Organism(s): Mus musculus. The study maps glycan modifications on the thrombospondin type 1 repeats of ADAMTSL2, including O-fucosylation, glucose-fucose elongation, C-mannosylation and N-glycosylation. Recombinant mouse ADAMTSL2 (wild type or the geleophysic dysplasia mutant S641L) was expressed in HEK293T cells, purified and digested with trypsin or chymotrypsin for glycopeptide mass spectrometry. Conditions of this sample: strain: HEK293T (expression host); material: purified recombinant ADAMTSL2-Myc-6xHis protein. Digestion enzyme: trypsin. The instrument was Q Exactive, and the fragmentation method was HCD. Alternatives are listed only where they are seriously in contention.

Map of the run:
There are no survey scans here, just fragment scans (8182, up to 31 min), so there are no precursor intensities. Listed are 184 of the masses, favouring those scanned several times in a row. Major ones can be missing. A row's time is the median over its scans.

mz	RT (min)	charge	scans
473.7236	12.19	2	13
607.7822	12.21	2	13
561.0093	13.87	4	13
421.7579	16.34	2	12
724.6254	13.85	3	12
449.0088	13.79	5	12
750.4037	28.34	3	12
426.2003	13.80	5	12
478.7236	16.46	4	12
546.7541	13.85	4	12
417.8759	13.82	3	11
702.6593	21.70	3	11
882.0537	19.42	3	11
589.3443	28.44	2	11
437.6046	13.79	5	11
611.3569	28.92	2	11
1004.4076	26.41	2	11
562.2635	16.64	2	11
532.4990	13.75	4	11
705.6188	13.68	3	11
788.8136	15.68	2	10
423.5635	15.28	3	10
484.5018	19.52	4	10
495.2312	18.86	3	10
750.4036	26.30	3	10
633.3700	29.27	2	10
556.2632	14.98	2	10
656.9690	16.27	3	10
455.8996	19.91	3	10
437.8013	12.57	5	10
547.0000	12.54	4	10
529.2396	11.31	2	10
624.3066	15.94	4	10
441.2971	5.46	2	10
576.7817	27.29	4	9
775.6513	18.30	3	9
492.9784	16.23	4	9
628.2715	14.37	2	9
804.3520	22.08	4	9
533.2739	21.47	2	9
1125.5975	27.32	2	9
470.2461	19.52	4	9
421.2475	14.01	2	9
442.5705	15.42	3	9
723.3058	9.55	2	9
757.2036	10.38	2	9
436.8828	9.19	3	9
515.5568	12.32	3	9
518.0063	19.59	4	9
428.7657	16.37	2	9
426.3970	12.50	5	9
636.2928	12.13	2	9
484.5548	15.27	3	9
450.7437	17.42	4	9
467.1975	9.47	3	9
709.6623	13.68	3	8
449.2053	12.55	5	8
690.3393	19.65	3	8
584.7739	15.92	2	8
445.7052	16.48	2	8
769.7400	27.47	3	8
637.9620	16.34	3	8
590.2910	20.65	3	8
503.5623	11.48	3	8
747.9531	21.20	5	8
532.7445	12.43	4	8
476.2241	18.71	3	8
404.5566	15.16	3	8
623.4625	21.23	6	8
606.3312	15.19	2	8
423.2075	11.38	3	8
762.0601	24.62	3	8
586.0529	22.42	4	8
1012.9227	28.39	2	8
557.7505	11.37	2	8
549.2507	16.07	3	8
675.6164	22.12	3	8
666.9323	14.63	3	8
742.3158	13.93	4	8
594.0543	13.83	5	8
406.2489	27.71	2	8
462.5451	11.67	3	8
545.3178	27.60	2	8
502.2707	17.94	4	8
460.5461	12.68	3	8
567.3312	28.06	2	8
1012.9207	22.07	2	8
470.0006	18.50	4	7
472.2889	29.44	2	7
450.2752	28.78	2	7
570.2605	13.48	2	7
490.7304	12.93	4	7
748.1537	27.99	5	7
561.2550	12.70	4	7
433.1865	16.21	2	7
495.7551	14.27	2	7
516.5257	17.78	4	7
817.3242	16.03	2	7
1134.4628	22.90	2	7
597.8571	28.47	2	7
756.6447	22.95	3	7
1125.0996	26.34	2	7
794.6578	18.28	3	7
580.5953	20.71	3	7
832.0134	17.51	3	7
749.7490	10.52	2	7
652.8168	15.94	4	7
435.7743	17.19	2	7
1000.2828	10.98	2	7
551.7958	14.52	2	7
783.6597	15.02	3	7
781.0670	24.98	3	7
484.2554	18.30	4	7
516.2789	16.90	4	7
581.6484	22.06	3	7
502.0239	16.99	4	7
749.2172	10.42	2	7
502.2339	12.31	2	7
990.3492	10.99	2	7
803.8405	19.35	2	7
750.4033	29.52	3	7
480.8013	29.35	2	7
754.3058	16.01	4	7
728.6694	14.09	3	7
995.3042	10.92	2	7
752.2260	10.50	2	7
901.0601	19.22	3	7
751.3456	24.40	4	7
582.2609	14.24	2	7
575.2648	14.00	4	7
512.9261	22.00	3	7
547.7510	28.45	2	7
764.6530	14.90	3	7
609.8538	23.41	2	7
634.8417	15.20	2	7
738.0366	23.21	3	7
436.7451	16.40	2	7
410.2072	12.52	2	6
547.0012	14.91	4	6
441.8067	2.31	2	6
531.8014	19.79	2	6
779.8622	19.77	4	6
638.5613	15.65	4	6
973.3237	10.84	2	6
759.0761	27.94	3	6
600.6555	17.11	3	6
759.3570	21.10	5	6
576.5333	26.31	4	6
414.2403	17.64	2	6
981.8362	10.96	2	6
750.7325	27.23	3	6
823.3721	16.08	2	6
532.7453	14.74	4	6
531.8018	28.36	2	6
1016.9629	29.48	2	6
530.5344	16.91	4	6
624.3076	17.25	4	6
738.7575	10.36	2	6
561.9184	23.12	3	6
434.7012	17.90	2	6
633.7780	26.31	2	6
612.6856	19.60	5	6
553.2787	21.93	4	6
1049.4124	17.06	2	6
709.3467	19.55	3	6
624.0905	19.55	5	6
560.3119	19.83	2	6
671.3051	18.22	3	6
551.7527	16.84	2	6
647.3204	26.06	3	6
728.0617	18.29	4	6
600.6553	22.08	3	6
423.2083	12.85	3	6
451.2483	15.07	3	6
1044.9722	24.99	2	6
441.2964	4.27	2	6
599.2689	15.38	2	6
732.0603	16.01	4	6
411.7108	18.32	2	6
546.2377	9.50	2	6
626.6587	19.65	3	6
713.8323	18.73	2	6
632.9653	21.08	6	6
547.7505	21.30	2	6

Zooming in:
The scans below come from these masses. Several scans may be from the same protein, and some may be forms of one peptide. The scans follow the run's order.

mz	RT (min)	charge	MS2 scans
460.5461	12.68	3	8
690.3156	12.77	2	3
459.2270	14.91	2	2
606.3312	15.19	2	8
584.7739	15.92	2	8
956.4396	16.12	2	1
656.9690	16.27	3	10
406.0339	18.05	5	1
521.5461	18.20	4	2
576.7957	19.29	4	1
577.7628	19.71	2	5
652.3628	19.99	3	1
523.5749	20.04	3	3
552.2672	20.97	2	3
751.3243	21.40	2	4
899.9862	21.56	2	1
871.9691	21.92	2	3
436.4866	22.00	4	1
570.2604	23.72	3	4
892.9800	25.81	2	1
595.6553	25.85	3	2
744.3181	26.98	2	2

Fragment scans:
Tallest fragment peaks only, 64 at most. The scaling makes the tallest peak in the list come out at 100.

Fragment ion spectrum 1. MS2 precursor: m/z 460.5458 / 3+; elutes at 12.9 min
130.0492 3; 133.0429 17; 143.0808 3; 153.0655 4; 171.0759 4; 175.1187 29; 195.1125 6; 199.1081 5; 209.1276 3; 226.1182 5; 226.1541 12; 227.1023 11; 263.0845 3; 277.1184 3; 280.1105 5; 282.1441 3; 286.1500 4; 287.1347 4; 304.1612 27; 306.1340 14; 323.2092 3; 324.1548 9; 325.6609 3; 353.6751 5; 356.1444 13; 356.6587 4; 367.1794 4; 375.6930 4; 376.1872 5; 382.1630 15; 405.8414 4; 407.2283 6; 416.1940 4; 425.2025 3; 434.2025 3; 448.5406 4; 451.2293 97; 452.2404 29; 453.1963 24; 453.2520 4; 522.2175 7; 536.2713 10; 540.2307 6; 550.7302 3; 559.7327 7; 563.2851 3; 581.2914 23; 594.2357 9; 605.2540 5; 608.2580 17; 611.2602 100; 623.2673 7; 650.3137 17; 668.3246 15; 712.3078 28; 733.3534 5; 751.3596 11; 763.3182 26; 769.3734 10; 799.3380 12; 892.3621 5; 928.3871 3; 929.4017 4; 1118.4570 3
Likeliest peptide: KPPEESTC(cam)FER [firm]
Source protein: ADAMTS-like protein 2 (Adamtsl2, Q7TSK7)
Interpreted peaks: y1 = 175.1187, y2 = 304.1612, y3 = 451.2293, y3++ = 226.1182, y4 = 611.2602, y4++ = 306.1340, y5 = 712.3078, y5++ = 356.6587, y6 = 799.3380, y7 = 928.3871, b2 = 226.1541, b3 = 323.2092, b5 = 581.2914, b6 = 668.3246, b7 = 769.3734, b8 = 929.4017, y2-H2O = 286.1500, y2-NH3 = 287.1347, y3-NH3 = 434.2025, y4-NH3 = 594.2357, b2-NH3 = 209.1276, b5-H2O = 563.2851, b5-H2O++ = 282.1441, b6-H2O = 650.3137, b6-H2O++ = 325.6609, b7-H2O = 751.3596, b7-H2O++ = 376.1872, internal PP = 195.1125, internal PE-CO = 199.1081, internal PE = 227.1023, internal FE = 277.1184, internal PPE = 324.1548, internal PEE = 356.1444, internal PPEE = 453.1963, internal PPEES = 540.2307, C(cam) immonium = 133.0429

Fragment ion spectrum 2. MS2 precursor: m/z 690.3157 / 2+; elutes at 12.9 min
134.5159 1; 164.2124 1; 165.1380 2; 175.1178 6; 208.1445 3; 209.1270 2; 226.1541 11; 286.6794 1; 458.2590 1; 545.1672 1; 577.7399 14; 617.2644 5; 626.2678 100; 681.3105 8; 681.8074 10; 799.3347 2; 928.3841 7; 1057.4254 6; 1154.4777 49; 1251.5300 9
The same neutral mass as scan 1, in a different charge state and at about the same time. Shared peaks include that scan's b2, y1, y6 and y7.
Likeliest peptide: KPPEESTC(cam)FER [firm]
Source protein: ADAMTS-like protein 2 (Adamtsl2, Q7TSK7)
Interpreted peaks: y1 = 175.1178, y6 = 799.3347, y7 = 928.3841, y8 = 1057.4254, y9 = 1154.4777, y9++ = 577.7399, y10 = 1251.5300, y10++ = 626.2678, b2 = 226.1541, y10-H2O++ = 617.2644, b2-H2O = 208.1445, b2-NH3 = 209.1270, prec-H2O++ = 681.3105, prec-NH3++ = 681.8074

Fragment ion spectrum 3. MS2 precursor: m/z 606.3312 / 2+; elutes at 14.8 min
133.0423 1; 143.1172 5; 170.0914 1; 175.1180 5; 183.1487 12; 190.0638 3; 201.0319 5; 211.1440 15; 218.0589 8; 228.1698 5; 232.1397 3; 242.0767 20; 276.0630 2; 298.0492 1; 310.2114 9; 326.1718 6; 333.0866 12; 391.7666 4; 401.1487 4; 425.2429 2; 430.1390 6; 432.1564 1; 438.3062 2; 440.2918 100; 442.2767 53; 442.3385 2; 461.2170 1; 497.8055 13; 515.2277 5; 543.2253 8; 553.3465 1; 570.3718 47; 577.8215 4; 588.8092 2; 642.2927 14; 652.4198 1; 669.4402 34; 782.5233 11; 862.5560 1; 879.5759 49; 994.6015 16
Likeliest peptide: not identified

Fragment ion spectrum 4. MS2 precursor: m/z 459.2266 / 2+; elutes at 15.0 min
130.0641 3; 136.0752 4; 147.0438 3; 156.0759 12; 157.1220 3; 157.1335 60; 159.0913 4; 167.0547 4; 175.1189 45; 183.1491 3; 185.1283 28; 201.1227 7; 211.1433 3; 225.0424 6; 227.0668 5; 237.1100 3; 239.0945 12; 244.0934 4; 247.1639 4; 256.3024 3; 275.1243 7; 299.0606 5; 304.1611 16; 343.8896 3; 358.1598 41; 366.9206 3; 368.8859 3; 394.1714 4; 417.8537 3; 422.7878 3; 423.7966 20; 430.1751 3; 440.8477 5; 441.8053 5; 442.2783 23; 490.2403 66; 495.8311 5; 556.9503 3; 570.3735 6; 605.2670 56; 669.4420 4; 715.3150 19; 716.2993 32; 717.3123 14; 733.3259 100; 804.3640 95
Likeliest peptide: LAQDWER [firm]
Source protein: ADAMTS-like protein 2 (Adamtsl2, Q7TSK7)
Interpreted peaks: y1 = 175.1189, y2 = 304.1611, y3 = 490.2403, y4 = 605.2670, y5 = 733.3259, y6 = 804.3640, b2 = 185.1283, y5-H2O = 715.3150, y5-NH3 = 716.2993, y5-H2O++ = 358.1598, y6-NH3++ = 394.1714, a2 = 157.1335, internal QD = 244.0934, internal QDW = 430.1751, W immonium = 159.0913

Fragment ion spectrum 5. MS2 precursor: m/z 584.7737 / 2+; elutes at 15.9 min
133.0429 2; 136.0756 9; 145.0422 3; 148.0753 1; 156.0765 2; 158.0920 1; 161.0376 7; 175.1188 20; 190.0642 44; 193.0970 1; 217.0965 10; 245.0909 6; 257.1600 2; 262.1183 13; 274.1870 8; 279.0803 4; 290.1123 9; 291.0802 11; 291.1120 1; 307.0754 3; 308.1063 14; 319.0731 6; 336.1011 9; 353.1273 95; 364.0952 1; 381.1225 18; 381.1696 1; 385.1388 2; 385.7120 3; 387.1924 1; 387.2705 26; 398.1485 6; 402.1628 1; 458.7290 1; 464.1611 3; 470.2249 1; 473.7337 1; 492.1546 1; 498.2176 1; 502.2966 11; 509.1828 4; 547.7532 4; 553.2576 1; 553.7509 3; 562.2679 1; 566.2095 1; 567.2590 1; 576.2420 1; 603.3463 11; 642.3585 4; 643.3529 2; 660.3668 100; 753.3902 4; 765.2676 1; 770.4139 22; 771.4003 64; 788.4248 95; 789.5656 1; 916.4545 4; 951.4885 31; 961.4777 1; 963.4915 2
Likeliest peptide: (cam)-C(cam)YQGTDIVR [fair]
Source protein: ADAMTS-like protein 2 (Adamtsl2, Q7TSK7), if the peptide is right
Interpreted peaks: y1 = 175.1188, y2 = 274.1870, y3 = 387.2705, y4 = 502.2966, y5 = 603.3463, y6 = 660.3668, y7 = 788.4248, y8 = 951.4885, b2 = 381.1225, b3 = 509.1828, y1-NH3 = 158.0920, y2-NH3 = 257.1600, y6-H2O = 642.3585, y7-H2O = 770.4139, y7-NH3 = 771.4003, y7-H2O++ = 385.7120, b3-NH3 = 492.1546, a1 = 190.0642, a2 = 353.1273, internal QGTD = 402.1628, C(cam) immonium = 133.0429, Y immonium = 136.0756

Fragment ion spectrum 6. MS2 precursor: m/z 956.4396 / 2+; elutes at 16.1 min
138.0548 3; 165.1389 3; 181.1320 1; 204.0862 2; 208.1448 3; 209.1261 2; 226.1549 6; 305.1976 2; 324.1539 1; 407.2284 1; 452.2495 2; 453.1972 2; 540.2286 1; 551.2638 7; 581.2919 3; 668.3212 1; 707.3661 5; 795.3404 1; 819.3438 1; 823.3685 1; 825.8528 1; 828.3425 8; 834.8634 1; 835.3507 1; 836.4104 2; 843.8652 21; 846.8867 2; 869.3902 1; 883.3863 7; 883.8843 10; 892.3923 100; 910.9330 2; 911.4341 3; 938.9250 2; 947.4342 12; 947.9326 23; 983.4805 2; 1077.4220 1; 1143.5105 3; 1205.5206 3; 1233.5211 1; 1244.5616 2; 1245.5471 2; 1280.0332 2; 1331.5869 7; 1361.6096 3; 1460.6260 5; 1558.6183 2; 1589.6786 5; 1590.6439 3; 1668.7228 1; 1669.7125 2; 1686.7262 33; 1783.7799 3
Relative to scan 2, the neutral mass is about 532.25 Da heavier. The peaks in common include that scan's b2. Shifted by that mass: scan 2's y1 to 707.3661 (y5 here), y6 to 1331.5869 (y10 here), y7 to 1460.6260 (y11 here), y8 to 1589.6786 (y12 here), y9 to 1686.7262 (y13 here).
Likeliest peptide: KPPEESTC(cam)FERPC(cam)FK [firm]
Source protein: ADAMTS-like protein 2 (Adamtsl2, Q7TSK7)
Interpreted peaks: y4 = 551.2638, y5 = 707.3661, y6 = 836.4104, y7 = 983.4805, y8 = 1143.5105, y9 = 1244.5616, y10 = 1331.5869, y11 = 1460.6260, y12 = 1589.6786, y12++ = 795.3404, y13 = 1686.7262, y13++ = 843.8652, y14 = 1783.7799, y14++ = 892.3923, b2 = 226.1549, b4 = 452.2495, b5 = 581.2919, b6 = 668.3212, b10 = 1205.5206, b11 = 1361.6096, b14++ = 883.3863, y13-H2O = 1668.7228, y13-NH3 = 1669.7125, y13-H2O++ = 834.8634, y13-NH3++ = 835.3507, y14-NH3++ = 883.8843, b2-H2O = 208.1448, b2-NH3 = 209.1261, b3-H2O = 305.1976, prec-H2O++ = 947.4342, prec-NH3++ = 947.9326, internal PPE = 324.1539, internal PPEE = 453.1972, internal PPEES = 540.2286

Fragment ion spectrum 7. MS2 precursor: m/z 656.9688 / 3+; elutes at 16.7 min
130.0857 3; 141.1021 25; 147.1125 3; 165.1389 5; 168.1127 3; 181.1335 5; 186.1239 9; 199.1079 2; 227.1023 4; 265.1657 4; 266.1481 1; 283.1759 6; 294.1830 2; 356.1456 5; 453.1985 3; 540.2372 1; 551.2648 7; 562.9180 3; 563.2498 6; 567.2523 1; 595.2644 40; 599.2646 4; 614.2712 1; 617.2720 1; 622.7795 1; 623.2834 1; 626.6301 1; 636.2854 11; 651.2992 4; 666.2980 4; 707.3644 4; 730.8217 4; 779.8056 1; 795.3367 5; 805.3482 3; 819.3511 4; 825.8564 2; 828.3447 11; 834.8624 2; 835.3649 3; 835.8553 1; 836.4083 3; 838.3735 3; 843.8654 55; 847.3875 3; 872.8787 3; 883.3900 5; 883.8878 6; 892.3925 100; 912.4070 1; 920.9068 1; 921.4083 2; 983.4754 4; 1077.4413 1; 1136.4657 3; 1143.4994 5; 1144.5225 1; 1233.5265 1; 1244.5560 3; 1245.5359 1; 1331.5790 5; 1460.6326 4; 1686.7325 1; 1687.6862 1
Likeliest peptide: (cam)-KPPEESTC(cam)FERPC(cam)FK [tentative]; or K(cam)PPEESTC(cam)FERPC(cam)FK [tentative]
Source protein: ADAMTS-like protein 2 (Adamtsl2, Q7TSK7)
Interpreted peaks for the leading candidate: y1 = 147.1125, y2 = 294.1830, y4 = 551.2648, y5 = 707.3644, y6 = 836.4083, y7 = 983.4754, y8 = 1143.4994, y9 = 1244.5560, y9++ = 622.7795, y10 = 1331.5790, y10++ = 666.2980, y11 = 1460.6326, y11++ = 730.8217, y12++ = 795.3367, y13 = 1686.7325, y13++ = 843.8654, y14++ = 892.3925, y14+++ = 595.2644, b1 = 186.1239, b2 = 283.1759, b9++ = 567.2523, b13++ = 838.3735, y1-NH3 = 130.0857, y8-H2O++ = 563.2498, y9-NH3++ = 614.2712, y13-H2O++ = 834.8624, y14-H2O++ = 883.3900, y14-NH3++ = 883.8878, b2-H2O = 265.1657, b2-NH3 = 266.1481, prec-NH3+++ = 651.2992, internal PE-CO = 199.1079, internal PE = 227.1023, internal PEE = 356.1456, internal PPEE = 453.1985, y9++ isotope = 623.2834

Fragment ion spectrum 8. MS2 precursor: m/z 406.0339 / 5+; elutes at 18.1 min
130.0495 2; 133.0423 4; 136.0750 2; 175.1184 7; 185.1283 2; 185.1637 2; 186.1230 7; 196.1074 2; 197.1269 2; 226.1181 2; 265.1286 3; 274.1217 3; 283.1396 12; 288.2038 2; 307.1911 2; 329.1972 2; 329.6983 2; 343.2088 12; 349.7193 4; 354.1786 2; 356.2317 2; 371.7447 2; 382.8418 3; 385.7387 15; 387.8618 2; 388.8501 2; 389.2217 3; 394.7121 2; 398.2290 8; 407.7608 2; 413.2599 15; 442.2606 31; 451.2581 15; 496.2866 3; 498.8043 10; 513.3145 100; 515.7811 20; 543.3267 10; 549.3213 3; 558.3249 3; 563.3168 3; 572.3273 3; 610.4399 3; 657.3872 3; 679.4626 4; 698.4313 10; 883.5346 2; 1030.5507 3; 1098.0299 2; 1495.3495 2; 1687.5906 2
Likeliest peptide: KRLVLC(cam)MELANGKPQIR [firm]
Source protein: ADAMTS-like protein 2 (Adamtsl2, Q7TSK7)
Interpreted peaks: y1 = 175.1184, y2 = 288.2038, y4 = 513.3145, y6 = 698.4313, y6++ = 349.7193, y8++ = 442.2606, y9++ = 498.8043, y10++ = 563.3168, b5 = 610.4399, b6++ = 385.7387, b7++ = 451.2581, b8 = 1030.5507, b8++ = 515.7811, b9++ = 572.3273, y4-NH3 = 496.2866, y7-NH3++ = 398.2290, internal LA = 185.1283, internal GK = 186.1230, internal PQ = 226.1181, internal LC(cam) = 274.1217, C(cam) immonium = 133.0423

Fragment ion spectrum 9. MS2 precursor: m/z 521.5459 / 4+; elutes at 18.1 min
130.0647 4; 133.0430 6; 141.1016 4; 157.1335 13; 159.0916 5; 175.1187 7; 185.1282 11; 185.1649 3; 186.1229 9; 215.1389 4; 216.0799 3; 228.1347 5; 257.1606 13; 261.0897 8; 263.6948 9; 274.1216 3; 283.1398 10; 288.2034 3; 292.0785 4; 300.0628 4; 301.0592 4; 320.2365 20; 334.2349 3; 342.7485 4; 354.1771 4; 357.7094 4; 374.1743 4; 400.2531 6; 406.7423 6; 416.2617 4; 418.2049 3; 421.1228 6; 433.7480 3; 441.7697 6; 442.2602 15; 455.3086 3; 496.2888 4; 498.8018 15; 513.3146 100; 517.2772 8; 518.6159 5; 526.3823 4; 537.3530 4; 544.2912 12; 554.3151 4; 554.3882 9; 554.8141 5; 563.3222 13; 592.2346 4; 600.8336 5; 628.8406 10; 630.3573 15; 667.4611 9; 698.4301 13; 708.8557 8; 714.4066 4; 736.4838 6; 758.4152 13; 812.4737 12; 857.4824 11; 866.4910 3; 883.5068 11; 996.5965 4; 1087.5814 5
Against scan 8, this peptide measures about 57.02 Da heavier. Recurring here: scan 8's y1, y2, y4, y6, y8++, y9++ and y10++. Moved by the same mass, divided by the ion's charge: that scan's b5 to 667.4611, b8 to 1087.5814, b8++ to 544.2912, b9++ to 600.8336.
Likeliest peptide: (cam)-KRLVLC(cam)MELANGKPQIR [tentative]; or K(cam)RLVLC(cam)MELANGKPQIR [speculative]
Source protein: ADAMTS-like protein 2 (Adamtsl2, Q7TSK7)
Interpreted peaks for the leading candidate: y1 = 175.1187, y2 = 288.2034, y3 = 416.2617, y4 = 513.3146, y4++ = 257.1606, y6 = 698.4301, y7 = 812.4737, y7++ = 406.7423, y8 = 883.5068, y8++ = 442.2602, y9 = 996.5965, y9++ = 498.8018, y10++ = 563.3222, y11++ = 628.8406, y12++ = 708.8557, b1 = 186.1229, b3 = 455.3086, b5 = 667.4611, b5++ = 334.2349, b8 = 1087.5814, b8++ = 544.2912, b9++ = 600.8336, y4-NH3 = 496.2888, y8-NH3 = 866.4910, y8-NH3++ = 433.7480, y10-H2O++ = 554.3151, y10-NH3++ = 554.8141, b4-NH3 = 537.3530, internal LA-CO = 157.1335, internal LA = 185.1282, internal ME = 261.0897, internal LC(cam) = 274.1216, internal C(cam)M = 292.0785, internal MEL = 374.1743, internal C(cam)ME = 421.1228, C(cam) immonium = 133.0430

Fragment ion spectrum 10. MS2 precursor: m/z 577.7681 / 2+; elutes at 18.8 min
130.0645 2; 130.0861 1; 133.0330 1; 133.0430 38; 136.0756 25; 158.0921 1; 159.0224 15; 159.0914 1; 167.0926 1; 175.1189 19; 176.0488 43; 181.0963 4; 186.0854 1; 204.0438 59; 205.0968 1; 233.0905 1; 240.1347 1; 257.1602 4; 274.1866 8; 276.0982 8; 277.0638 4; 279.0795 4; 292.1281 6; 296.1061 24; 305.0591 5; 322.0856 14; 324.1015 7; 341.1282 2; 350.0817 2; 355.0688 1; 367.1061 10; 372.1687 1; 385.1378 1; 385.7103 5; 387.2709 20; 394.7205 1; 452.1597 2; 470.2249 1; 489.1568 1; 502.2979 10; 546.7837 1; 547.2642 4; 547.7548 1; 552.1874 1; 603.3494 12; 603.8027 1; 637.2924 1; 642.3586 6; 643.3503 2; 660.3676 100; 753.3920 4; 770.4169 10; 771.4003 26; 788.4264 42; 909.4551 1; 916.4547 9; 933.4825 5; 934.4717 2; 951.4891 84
Likeliest peptide: (carb)-C(cam)YQGTDIVR [good]
Source protein: ADAMTS-like protein 2 (Adamtsl2, Q7TSK7)
Interpreted peaks: y1 = 175.1189, y2 = 274.1866, y3 = 387.2709, y4 = 502.2979, y5 = 603.3494, y6 = 660.3676, y7 = 788.4264, y7++ = 394.7205, y8 = 951.4891, b1 = 204.0438, b2 = 367.1061, b4 = 552.1874, y1-NH3 = 158.0921, y2-NH3 = 257.1602, y6-H2O = 642.3586, y7-H2O = 770.4169, y7-NH3 = 771.4003, y7-H2O++ = 385.7103, y8-H2O = 933.4825, y8-NH3 = 934.4717, a1 = 176.0488, internal QG = 186.0854, internal YQ = 292.1281, C(cam) immonium = 133.0430, Y immonium = 136.0756

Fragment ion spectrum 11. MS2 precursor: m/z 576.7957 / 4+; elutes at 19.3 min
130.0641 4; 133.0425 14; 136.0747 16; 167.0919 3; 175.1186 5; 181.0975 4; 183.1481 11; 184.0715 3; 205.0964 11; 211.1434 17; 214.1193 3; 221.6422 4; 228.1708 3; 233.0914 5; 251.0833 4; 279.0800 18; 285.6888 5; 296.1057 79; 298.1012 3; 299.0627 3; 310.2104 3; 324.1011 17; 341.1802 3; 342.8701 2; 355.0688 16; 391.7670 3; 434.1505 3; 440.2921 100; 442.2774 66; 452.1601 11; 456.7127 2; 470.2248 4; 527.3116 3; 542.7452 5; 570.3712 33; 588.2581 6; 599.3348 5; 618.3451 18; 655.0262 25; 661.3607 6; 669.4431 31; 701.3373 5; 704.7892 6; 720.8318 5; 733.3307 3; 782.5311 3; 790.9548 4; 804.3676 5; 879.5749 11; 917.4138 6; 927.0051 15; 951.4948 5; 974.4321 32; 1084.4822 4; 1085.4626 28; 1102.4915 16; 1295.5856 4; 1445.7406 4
Likeliest peptide: no peptide assigned

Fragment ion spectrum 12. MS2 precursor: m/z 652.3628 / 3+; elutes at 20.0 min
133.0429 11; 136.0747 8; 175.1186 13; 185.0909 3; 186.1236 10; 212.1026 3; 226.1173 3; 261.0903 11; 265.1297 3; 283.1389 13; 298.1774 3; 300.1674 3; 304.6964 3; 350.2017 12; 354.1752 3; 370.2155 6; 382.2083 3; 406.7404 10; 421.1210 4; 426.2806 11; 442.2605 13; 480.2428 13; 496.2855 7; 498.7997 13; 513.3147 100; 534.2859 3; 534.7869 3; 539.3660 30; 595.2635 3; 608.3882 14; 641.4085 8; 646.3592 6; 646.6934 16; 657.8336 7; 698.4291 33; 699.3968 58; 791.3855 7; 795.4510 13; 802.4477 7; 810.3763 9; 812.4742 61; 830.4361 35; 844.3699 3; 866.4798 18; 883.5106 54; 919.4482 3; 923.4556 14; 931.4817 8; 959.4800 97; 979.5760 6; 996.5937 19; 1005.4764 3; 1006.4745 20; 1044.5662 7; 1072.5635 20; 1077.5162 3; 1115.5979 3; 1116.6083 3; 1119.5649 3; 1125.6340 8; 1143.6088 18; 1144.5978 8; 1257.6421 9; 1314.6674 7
Compared with scan 8, the neutral mass is about 71.07 Da lighter. Recurring here: scan 8's y1, y4, y6, y8++ and y9++. Shifted by that mass, divided by the ion's charge: scan 8's b5 to 539.3660 (b4 here), b6++ to 350.2017 (b5++ here), b8 to 959.4800 (b7 here), b8++ to 480.2428 (b7++ here).
Likeliest peptide: (cam)-RLVLC(cam)MELANGKPQIR [tentative]
Source protein: ADAMTS-like protein 2 (Adamtsl2, Q7TSK7), if the peptide is right
Interpreted peaks: y1 = 175.1186, y4 = 513.3147, y5 = 641.4085, y6 = 698.4291, y7 = 812.4742, y7++ = 406.7404, y8 = 883.5106, y8++ = 442.2605, y9 = 996.5937, y9++ = 498.7997, y10 = 1125.6340, b3 = 426.2806, b4 = 539.3660, b5 = 699.3968, b5++ = 350.2017, b6 = 830.4361, b7 = 959.4800, b7++ = 480.2428, b8 = 1072.5635, b9 = 1143.6088, b10 = 1257.6421, b11 = 1314.6674, b11++ = 657.8336, y4-NH3 = 496.2855, y7-NH3 = 795.4510, y8-NH3 = 866.4798, y9-NH3 = 979.5760, a7 = 931.4817, a8 = 1044.5662, a9 = 1115.5979, prec-H2O+++ = 646.3592, internal GK = 186.1236, internal PQ = 226.1173, internal ME = 261.0903, internal NGK = 300.1674, internal C(cam)ME = 421.1210, C(cam) immonium = 133.0429, a9 isotope = 1116.6083

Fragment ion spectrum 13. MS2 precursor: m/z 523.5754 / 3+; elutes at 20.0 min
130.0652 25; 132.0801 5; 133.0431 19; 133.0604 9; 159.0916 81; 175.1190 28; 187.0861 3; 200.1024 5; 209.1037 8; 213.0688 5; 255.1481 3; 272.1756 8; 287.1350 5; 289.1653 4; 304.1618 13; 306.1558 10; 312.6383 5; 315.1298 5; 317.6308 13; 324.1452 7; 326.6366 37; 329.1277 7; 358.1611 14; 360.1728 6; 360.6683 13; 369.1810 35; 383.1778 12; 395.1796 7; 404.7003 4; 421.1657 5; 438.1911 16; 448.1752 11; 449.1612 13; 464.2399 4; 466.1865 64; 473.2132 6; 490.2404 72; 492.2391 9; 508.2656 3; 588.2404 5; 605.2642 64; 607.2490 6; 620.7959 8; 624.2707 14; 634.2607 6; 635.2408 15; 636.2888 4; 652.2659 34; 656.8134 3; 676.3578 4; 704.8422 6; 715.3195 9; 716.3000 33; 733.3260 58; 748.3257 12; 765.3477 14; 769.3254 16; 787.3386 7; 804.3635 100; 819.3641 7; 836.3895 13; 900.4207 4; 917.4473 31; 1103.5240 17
Relative to scan 4, this peptide measures about 651.27 Da heavier. Recurring here: that scan's y1, y2, y3, y4, y5 and y6. Shifted by that mass: scan 4's b2 to 836.3895 (b7 here).
Likeliest peptide: C(cam)PAHWLAQDWER [firm]
Source protein: ADAMTS-like protein 2 (Adamtsl2, Q7TSK7)
Interpreted peaks: y1 = 175.1190, y2 = 304.1618, y3 = 490.2404, y4 = 605.2642, y5 = 733.3260, y6 = 804.3635, y7 = 917.4473, y8 = 1103.5240, y9++ = 620.7959, y11++ = 704.8422, b3 = 329.1277, b4 = 466.1865, b5 = 652.2659, b5++ = 326.6366, b6 = 765.3477, b6++ = 383.1778, b7 = 836.3895, y2-NH3 = 287.1350, y3-NH3 = 473.2132, y4-NH3 = 588.2404, y5-H2O = 715.3195, y5-NH3 = 716.3000, y5-H2O++ = 358.1611, y6-NH3 = 787.3386, y7-NH3 = 900.4207, b4-H2O = 448.1752, b5-H2O = 634.2607, b5-H2O++ = 317.6308, b10-H2O++ = 624.2707, a1 = 133.0431, a4 = 438.1911, internal AQ = 200.1024, internal AH = 209.1037, internal PAH = 306.1558, internal AQD = 315.1298, internal HW = 324.1452, internal AHW = 395.1796, internal PAHW = 492.2391, internal AHWL = 508.2656, internal PAHWLA = 676.3578, W immonium = 159.0916

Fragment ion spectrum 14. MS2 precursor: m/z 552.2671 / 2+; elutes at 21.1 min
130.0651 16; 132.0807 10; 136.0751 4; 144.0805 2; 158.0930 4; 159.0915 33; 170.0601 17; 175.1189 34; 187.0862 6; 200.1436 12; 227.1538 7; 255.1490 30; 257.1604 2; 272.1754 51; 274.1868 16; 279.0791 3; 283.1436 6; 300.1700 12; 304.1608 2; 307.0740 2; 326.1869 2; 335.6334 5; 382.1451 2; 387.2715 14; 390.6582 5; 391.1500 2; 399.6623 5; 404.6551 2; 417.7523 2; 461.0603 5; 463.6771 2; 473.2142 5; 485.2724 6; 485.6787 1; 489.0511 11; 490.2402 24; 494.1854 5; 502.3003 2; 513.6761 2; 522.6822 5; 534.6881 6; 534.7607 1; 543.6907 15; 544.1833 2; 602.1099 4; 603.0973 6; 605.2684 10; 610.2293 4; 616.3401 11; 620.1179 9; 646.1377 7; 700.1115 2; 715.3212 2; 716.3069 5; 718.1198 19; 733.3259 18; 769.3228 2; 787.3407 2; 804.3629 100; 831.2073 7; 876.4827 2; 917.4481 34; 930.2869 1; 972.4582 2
Relative to scan 4, this peptide measures about 186.08 Da heavier. Shared peaks include scan 4's y1, y2, y3, y4, y5 and y6.
Likeliest peptide: WLAQDWER [firm]
Source protein: ADAMTS-like protein 2 (Adamtsl2, Q7TSK7)
Interpreted peaks: y1 = 175.1189, y2 = 304.1608, y3 = 490.2402, y4 = 605.2684, y5 = 733.3259, y6 = 804.3629, y7 = 917.4481, b2 = 300.1700, y1-NH3 = 158.0930, y3-NH3 = 473.2142, y5-H2O = 715.3212, y6-NH3 = 787.3407, a2 = 272.1754, W immonium = 159.0915

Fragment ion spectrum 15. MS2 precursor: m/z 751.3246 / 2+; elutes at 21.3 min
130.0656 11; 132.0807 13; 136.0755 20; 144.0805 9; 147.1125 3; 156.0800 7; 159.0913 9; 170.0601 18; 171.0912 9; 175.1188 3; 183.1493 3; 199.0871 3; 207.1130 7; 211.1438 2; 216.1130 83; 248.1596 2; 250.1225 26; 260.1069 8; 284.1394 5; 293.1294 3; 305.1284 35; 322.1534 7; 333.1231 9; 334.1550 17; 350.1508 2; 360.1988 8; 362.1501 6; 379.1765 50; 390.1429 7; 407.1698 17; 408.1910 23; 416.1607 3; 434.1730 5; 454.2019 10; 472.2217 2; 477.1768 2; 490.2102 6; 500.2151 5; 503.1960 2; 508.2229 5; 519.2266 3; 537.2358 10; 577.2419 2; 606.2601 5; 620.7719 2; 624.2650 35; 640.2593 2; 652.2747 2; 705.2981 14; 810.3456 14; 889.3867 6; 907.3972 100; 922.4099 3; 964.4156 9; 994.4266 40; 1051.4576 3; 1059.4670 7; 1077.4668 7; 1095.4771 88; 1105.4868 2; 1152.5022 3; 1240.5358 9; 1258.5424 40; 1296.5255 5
Likeliest peptide: not identified

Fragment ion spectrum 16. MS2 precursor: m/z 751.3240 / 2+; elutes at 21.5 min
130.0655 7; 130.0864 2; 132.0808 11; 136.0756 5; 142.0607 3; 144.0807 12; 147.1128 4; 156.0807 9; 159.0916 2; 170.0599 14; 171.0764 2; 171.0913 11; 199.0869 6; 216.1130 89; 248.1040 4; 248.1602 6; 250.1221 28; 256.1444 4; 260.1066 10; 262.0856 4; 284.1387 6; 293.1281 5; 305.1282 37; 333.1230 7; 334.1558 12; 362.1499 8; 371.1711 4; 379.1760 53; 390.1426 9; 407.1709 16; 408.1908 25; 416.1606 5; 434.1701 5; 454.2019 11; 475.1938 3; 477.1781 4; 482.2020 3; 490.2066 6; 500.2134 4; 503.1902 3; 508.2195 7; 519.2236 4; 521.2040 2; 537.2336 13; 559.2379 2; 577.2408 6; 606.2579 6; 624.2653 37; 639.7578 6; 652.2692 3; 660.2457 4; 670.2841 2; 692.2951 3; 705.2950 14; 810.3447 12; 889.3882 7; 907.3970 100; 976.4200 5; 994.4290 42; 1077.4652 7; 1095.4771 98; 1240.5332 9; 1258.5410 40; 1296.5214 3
Likeliest peptide: (cam)-WYTSPWSEC(cam)TK [good]
Source protein: ADAMTS-like protein 2 (Adamtsl2, Q7TSK7)
Interpreted peaks: y1 = 147.1128, y2 = 248.1602, y3 = 408.1908, y4 = 537.2336, y5 = 624.2653, y6 = 810.3447, y7 = 907.3970, y7++ = 454.2019, y8 = 994.4290, y9 = 1095.4771, y10 = 1258.5410, b2 = 407.1709, b3 = 508.2195, y1-NH3 = 130.0864, y4-H2O = 519.2236, y5-H2O = 606.2579, y7-H2O = 889.3882, y8-H2O = 976.4200, y9-H2O = 1077.4652, y10-H2O = 1240.5332, b3-H2O = 490.2066, b4-H2O = 577.2408, a1 = 216.1130, a2 = 379.1760, internal PW-CO = 256.1444, internal C(cam)T = 262.0856, internal PW = 284.1387, internal SPW = 371.1711, internal PWSE = 500.2134, internal PWSEC(cam) = 660.2457, Y immonium = 136.0756, W immonium = 159.0916

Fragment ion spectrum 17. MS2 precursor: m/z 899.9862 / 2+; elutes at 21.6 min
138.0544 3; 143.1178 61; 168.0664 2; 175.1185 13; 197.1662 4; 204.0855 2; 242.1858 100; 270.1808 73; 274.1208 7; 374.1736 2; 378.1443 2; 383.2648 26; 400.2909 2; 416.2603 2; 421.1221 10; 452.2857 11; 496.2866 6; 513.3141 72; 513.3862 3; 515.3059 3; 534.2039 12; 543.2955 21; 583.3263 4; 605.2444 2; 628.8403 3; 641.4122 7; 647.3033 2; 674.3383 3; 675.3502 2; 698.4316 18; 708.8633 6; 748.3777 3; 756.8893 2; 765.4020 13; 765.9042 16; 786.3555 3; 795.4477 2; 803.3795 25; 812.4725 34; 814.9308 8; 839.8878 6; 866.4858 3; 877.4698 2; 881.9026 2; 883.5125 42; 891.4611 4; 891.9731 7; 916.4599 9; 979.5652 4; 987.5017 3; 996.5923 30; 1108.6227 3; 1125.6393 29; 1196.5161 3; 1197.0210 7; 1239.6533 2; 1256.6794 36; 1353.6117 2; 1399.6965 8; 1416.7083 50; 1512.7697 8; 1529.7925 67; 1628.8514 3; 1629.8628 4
Against scan 8, the neutral mass is about 227.18 Da lighter. Shared peaks include scan 8's y1, y4 and y6. Shifted by that mass: scan 8's b5 to 383.2648 (b3 here), b8 to 803.3795 (b6 here).
Likeliest peptide: (cam)-LVLC(cam)MELANGKPQIR [good]
Source protein: ADAMTS-like protein 2 (Adamtsl2, Q7TSK7)
Interpreted peaks: y1 = 175.1185, y3 = 416.2603, y4 = 513.3141, y5 = 641.4122, y6 = 698.4316, y7 = 812.4725, y8 = 883.5125, y9 = 996.5923, y10 = 1125.6393, y11 = 1256.6794, y11++ = 628.8403, y12 = 1416.7083, y12++ = 708.8633, y13 = 1529.7925, y13++ = 765.4020, y14 = 1628.8514, y14++ = 814.9308, b2 = 270.1808, b3 = 383.2648, b4 = 543.2955, b5 = 674.3383, b6 = 803.3795, b7 = 916.4599, b8 = 987.5017, y4-NH3 = 496.2866, y7-NH3 = 795.4477, y8-NH3 = 866.4858, y9-NH3 = 979.5652, y10-NH3 = 1108.6227, y11-NH3 = 1239.6533, y12-NH3 = 1399.6965, y13-NH3 = 1512.7697, y13-NH3++ = 756.8893, a1 = 143.1178, a2 = 242.1858, prec-NH3++ = 891.4611, internal LC(cam) = 274.1208, internal MEL = 374.1736, internal C(cam)ME = 421.1221, internal LC(cam)ME = 534.2039, y13++ isotope = 765.9042, y14 isotope = 1629.8628

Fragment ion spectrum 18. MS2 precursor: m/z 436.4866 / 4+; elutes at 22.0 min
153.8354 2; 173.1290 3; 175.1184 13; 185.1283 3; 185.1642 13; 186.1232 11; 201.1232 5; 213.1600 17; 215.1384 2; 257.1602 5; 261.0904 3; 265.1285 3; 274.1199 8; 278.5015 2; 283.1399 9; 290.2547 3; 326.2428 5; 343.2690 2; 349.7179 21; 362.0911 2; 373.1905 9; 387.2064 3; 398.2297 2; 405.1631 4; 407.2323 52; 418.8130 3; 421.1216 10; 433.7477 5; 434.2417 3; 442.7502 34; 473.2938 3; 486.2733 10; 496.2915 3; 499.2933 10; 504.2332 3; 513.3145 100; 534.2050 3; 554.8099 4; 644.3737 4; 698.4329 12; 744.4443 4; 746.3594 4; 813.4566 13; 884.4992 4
Against scan 17, this peptide measures about 56.04 Da lighter. The peaks in common include that scan's y1, y4 and y6.
Likeliest peptide: LVLC(cam)MELAN(deam)GKPQIR [firm]
Source protein: ADAMTS-like protein 2 (Adamtsl2, Q7TSK7)
Interpreted peaks: y1 = 175.1184, y4 = 513.3145, y4++ = 257.1602, y6 = 698.4329, y6++ = 349.7179, y7 = 813.4566, y7++ = 407.2323, y8 = 884.4992, y8++ = 442.7502, y9++ = 499.2933, b2 = 213.1600, b3 = 326.2428, b4 = 486.2733, b6 = 746.3594, y4-NH3 = 496.2915, y8-NH3++ = 434.2417, y10-H2O++ = 554.8099, a2 = 185.1642, internal LA = 185.1283, internal GK = 186.1232, internal ME = 261.0904, internal LC(cam) = 274.1199, internal VLC(cam) = 373.1905, internal LC(cam)M = 405.1631, internal C(cam)ME = 421.1216, internal VLC(cam)M = 504.2332, internal LC(cam)ME = 534.2050

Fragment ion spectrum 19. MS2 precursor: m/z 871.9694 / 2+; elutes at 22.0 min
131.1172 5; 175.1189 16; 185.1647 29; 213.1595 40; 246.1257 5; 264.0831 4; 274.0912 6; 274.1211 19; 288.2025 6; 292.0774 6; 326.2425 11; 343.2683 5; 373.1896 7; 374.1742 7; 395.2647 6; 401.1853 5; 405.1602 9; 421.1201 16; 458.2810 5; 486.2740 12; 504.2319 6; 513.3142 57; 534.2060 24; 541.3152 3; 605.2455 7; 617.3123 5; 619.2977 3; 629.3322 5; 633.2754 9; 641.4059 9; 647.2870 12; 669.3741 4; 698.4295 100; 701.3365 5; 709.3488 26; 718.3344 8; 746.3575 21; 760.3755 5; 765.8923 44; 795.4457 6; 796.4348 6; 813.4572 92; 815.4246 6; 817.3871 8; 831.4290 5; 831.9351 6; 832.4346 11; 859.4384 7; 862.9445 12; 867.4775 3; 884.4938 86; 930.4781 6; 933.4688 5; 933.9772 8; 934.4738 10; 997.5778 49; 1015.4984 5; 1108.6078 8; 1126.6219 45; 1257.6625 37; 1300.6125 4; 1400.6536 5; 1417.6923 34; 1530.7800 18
The same neutral mass as scan 18, in a different charge state and at about the same time. Recurring here: that scan's b3, b4, b6, y1, y4, y6, y7 and y8.
Likeliest peptide: LVLC(cam)MELAN(deam)GKPQIR [firm]
Source protein: ADAMTS-like protein 2 (Adamtsl2, Q7TSK7)
Interpreted peaks: y1 = 175.1189, y2 = 288.2025, y4 = 513.3142, y5 = 641.4059, y6 = 698.4295, y7 = 813.4572, y8 = 884.4938, y9 = 997.5778, y10 = 1126.6219, y11 = 1257.6625, y11++ = 629.3322, y12 = 1417.6923, y12++ = 709.3488, y13 = 1530.7800, y13++ = 765.8923, y14++ = 815.4246, b2 = 213.1595, b3 = 326.2425, b4 = 486.2740, b5 = 617.3123, b6 = 746.3575, b7 = 859.4384, b8 = 930.4781, y7-NH3 = 796.4348, y10-H2O = 1108.6078, y12-NH3 = 1400.6536, a2 = 185.1647, a4 = 458.2810, internal LC(cam)-CO = 246.1257, internal C(cam)M-CO = 264.0831, internal LC(cam) = 274.1211, internal C(cam)M = 292.0774, internal VLC(cam) = 373.1896, internal MEL = 374.1742, internal LC(cam)M = 405.1602, internal C(cam)ME = 421.1201, internal VLC(cam)M = 504.2319, internal LC(cam)ME = 534.2060

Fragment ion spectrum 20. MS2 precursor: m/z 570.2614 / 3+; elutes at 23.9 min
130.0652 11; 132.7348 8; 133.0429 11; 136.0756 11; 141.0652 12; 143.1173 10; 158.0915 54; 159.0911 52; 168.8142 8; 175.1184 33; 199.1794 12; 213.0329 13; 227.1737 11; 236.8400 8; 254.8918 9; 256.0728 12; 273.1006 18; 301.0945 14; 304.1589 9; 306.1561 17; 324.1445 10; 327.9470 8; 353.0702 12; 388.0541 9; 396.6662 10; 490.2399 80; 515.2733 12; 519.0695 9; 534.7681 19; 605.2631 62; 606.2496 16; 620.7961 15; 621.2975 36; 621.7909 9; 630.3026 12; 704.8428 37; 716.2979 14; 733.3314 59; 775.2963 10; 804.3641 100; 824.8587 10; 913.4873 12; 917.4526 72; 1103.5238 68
Against scan 13, this peptide measures about 140.06 Da heavier. The peaks in common include that scan's y3, y4, y5, y6, y7, y8, y9++ and y11++. Moved by the same mass, divided by the ion's charge: that scan's b4 to 606.2496 (b5 here), b5++ to 396.6662 (b6++ here).
Likeliest peptide: (+26)-NC(cam)PAHWLAQDWER [good]
Source protein: ADAMTS-like protein 2 (Adamtsl2, Q7TSK7)
Interpreted peaks: y1 = 175.1184, y2 = 304.1589, y3 = 490.2399, y4 = 605.2631, y5 = 733.3314, y6 = 804.3641, y7 = 917.4526, y8 = 1103.5238, y9++ = 620.7961, y11++ = 704.8428, b1 = 141.0652, b2 = 301.0945, b5 = 606.2496, b6++ = 396.6662, y1-NH3 = 158.0915, y5-NH3 = 716.2979, b6-NH3 = 775.2963, a2 = 273.1006, internal PAH = 306.1561, internal HW = 324.1445, C(cam) immonium = 133.0429, W immonium = 159.0911

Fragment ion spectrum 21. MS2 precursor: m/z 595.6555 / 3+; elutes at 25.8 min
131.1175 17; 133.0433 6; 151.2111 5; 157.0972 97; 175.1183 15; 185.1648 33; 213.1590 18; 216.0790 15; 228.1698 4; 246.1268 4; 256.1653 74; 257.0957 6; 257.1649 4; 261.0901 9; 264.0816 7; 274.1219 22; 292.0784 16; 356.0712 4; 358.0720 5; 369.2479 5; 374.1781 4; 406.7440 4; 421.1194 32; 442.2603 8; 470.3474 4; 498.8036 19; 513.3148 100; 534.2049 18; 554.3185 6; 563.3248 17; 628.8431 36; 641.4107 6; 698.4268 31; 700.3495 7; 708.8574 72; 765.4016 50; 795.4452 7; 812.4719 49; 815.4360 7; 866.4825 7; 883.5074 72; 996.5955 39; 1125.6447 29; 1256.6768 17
Against scan 17, this peptide measures about 14.01 Da lighter. Shared peaks include that scan's y7, y8, y9, y10, y11, y11++, y12++ and y13++. Shifted by that mass: that scan's b2 to 256.1653, b3 to 369.2479.
Likeliest peptide: (carb)-LVLC(cam)MELANGKPQIR [good]
Source protein: ADAMTS-like protein 2 (Adamtsl2, Q7TSK7)
Interpreted peaks: y1 = 175.1183, y4 = 513.3148, y4++ = 257.1649, y5 = 641.4107, y6 = 698.4268, y7 = 812.4719, y7++ = 406.7440, y8 = 883.5074, y8++ = 442.2603, y9 = 996.5955, y9++ = 498.8036, y10 = 1125.6447, y10++ = 563.3248, y11 = 1256.6768, y11++ = 628.8431, y12++ = 708.8574, y13++ = 765.4016, b1 = 157.0972, b2 = 256.1653, b3 = 369.2479, y7-NH3 = 795.4452, y8-NH3 = 866.4825, y10-H2O++ = 554.3185, y12-NH3++ = 700.3495, a2 = 228.1698, internal VL-CO = 185.1648, internal VL = 213.1590, internal LC(cam)-CO = 246.1268, internal ME = 261.0901, internal C(cam)M-CO = 264.0816, internal LC(cam) = 274.1219, internal C(cam)M = 292.0784, internal C(cam)ME = 421.1194, internal LC(cam)ME = 534.2049, C(cam) immonium = 133.0433

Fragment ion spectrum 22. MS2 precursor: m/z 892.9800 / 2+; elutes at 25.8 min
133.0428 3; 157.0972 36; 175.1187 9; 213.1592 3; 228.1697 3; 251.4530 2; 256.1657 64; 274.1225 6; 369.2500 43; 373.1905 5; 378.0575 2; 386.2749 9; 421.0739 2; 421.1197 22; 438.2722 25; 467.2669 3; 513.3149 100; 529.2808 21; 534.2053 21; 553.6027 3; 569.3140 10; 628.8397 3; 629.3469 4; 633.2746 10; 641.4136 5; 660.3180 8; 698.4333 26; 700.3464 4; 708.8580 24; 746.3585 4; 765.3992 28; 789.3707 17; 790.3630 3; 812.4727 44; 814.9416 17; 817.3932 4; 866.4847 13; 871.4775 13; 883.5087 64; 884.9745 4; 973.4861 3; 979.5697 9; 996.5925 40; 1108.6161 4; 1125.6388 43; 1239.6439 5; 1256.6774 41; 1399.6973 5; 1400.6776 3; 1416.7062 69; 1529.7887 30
The same neutral mass as scan 21, in a different charge state and at about the same time. Recurring here: that scan's y7, y8, y9, y10, y11, y11++, y12++ and y13++.
Likeliest peptide: (carb)-LVLC(cam)MELANGKPQIR [good]
Source protein: ADAMTS-like protein 2 (Adamtsl2, Q7TSK7)
Interpreted peaks: y1 = 175.1187, y4 = 513.3149, y5 = 641.4136, y6 = 698.4333, y7 = 812.4727, y8 = 883.5087, y9 = 996.5925, y10 = 1125.6388, y11 = 1256.6774, y11++ = 628.8397, y12 = 1416.7062, y12++ = 708.8580, y13 = 1529.7887, y13++ = 765.3992, y14++ = 814.9416, b1 = 157.0972, b2 = 256.1657, b3 = 369.2500, b4 = 529.2808, b5 = 660.3180, b6 = 789.3707, b8 = 973.4861, y8-NH3 = 866.4847, y9-NH3 = 979.5697, y10-NH3 = 1108.6161, y11-NH3 = 1239.6439, y12-NH3++ = 700.3464, a2 = 228.1697, internal VL = 213.1592, internal LC(cam) = 274.1225, internal VLC(cam) = 373.1905, internal C(cam)ME = 421.1197, internal LC(cam)ME = 534.2053, C(cam) immonium = 133.0428, y11++ isotope = 629.3469

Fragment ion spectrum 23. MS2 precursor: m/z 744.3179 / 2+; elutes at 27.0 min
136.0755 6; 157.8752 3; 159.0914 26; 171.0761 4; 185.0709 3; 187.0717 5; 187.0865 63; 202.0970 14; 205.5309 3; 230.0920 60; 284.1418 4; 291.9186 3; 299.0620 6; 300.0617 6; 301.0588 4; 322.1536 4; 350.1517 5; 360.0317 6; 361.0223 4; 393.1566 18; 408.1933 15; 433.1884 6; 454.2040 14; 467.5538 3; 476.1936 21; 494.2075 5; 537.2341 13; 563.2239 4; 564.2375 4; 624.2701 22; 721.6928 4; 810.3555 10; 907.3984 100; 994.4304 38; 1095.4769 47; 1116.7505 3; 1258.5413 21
Relative to scan 16, this peptide measures about 14.01 Da lighter. Recurring here: that scan's y4, y5, y6, y7, y7++, y8, y9 and y10. Shifted by that mass: that scan's b2 to 393.1566, b3 to 494.2075.
Likeliest peptide: (carb)-WYTSPWSEC(cam)TK [good]
Source protein: ADAMTS-like protein 2 (Adamtsl2, Q7TSK7)
Interpreted peaks: y3 = 408.1933, y4 = 537.2341, y5 = 624.2701, y6 = 810.3555, y7 = 907.3984, y7++ = 454.2040, y8 = 994.4304, y9 = 1095.4769, y10 = 1258.5413, b1 = 230.0920, b2 = 393.1566, b3 = 494.2075, b3-H2O = 476.1936, b4-H2O = 563.2239, a1 = 202.0970, internal PW = 284.1418, Y immonium = 136.0755, W immonium = 159.0914

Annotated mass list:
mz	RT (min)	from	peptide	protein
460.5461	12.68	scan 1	KPPEESTC(cam)FER	Adamtsl2
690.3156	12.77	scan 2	KPPEESTC(cam)FER	Adamtsl2
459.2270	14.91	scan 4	LAQDWER	Adamtsl2
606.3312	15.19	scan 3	no label	-
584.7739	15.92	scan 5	(cam)-C(cam)YQGTDIVR (uncertain)	Adamtsl2, if the peptide is right
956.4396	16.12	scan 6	KPPEESTC(cam)FERPC(cam)FK	Adamtsl2
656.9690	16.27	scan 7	(cam)-KPPEESTC(cam)FERPC(cam)FK (site uncertain)	Adamtsl2
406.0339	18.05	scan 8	KRLVLC(cam)MELANGKPQIR	Adamtsl2
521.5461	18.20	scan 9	(cam)-KRLVLC(cam)MELANGKPQIR (site uncertain)	Adamtsl2
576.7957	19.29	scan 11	no label	-
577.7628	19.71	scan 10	(carb)-C(cam)YQGTDIVR	Adamtsl2
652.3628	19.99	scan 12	(cam)-RLVLC(cam)MELANGKPQIR (uncertain)	Adamtsl2, if the peptide is right
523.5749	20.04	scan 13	C(cam)PAHWLAQDWER	Adamtsl2
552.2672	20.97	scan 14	WLAQDWER	Adamtsl2
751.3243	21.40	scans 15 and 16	(cam)-WYTSPWSEC(cam)TK	Adamtsl2
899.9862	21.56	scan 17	(cam)-LVLC(cam)MELANGKPQIR	Adamtsl2
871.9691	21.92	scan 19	LVLC(cam)MELAN(deam)GKPQIR	Adamtsl2
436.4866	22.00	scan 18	LVLC(cam)MELAN(deam)GKPQIR	Adamtsl2
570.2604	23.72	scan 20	(+26)-NC(cam)PAHWLAQDWER	Adamtsl2
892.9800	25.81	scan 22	(carb)-LVLC(cam)MELANGKPQIR	Adamtsl2
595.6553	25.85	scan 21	(carb)-LVLC(cam)MELANGKPQIR	Adamtsl2
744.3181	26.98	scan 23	(carb)-WYTSPWSEC(cam)TK	Adamtsl2

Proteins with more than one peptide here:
- Scans 1, 2, 4, 6, 7, 8, 9, 10, 13, 14, 16, 17, 18, 19, 20, 21, 22 and 23: 10 peptides of ADAMTS-like protein 2 (Adamtsl2, Q7TSK7). These scans cover residues 799-811, 822-838, 848-873 and 886-894 of its 957 residues. Scans 5 and 12 may belong here too.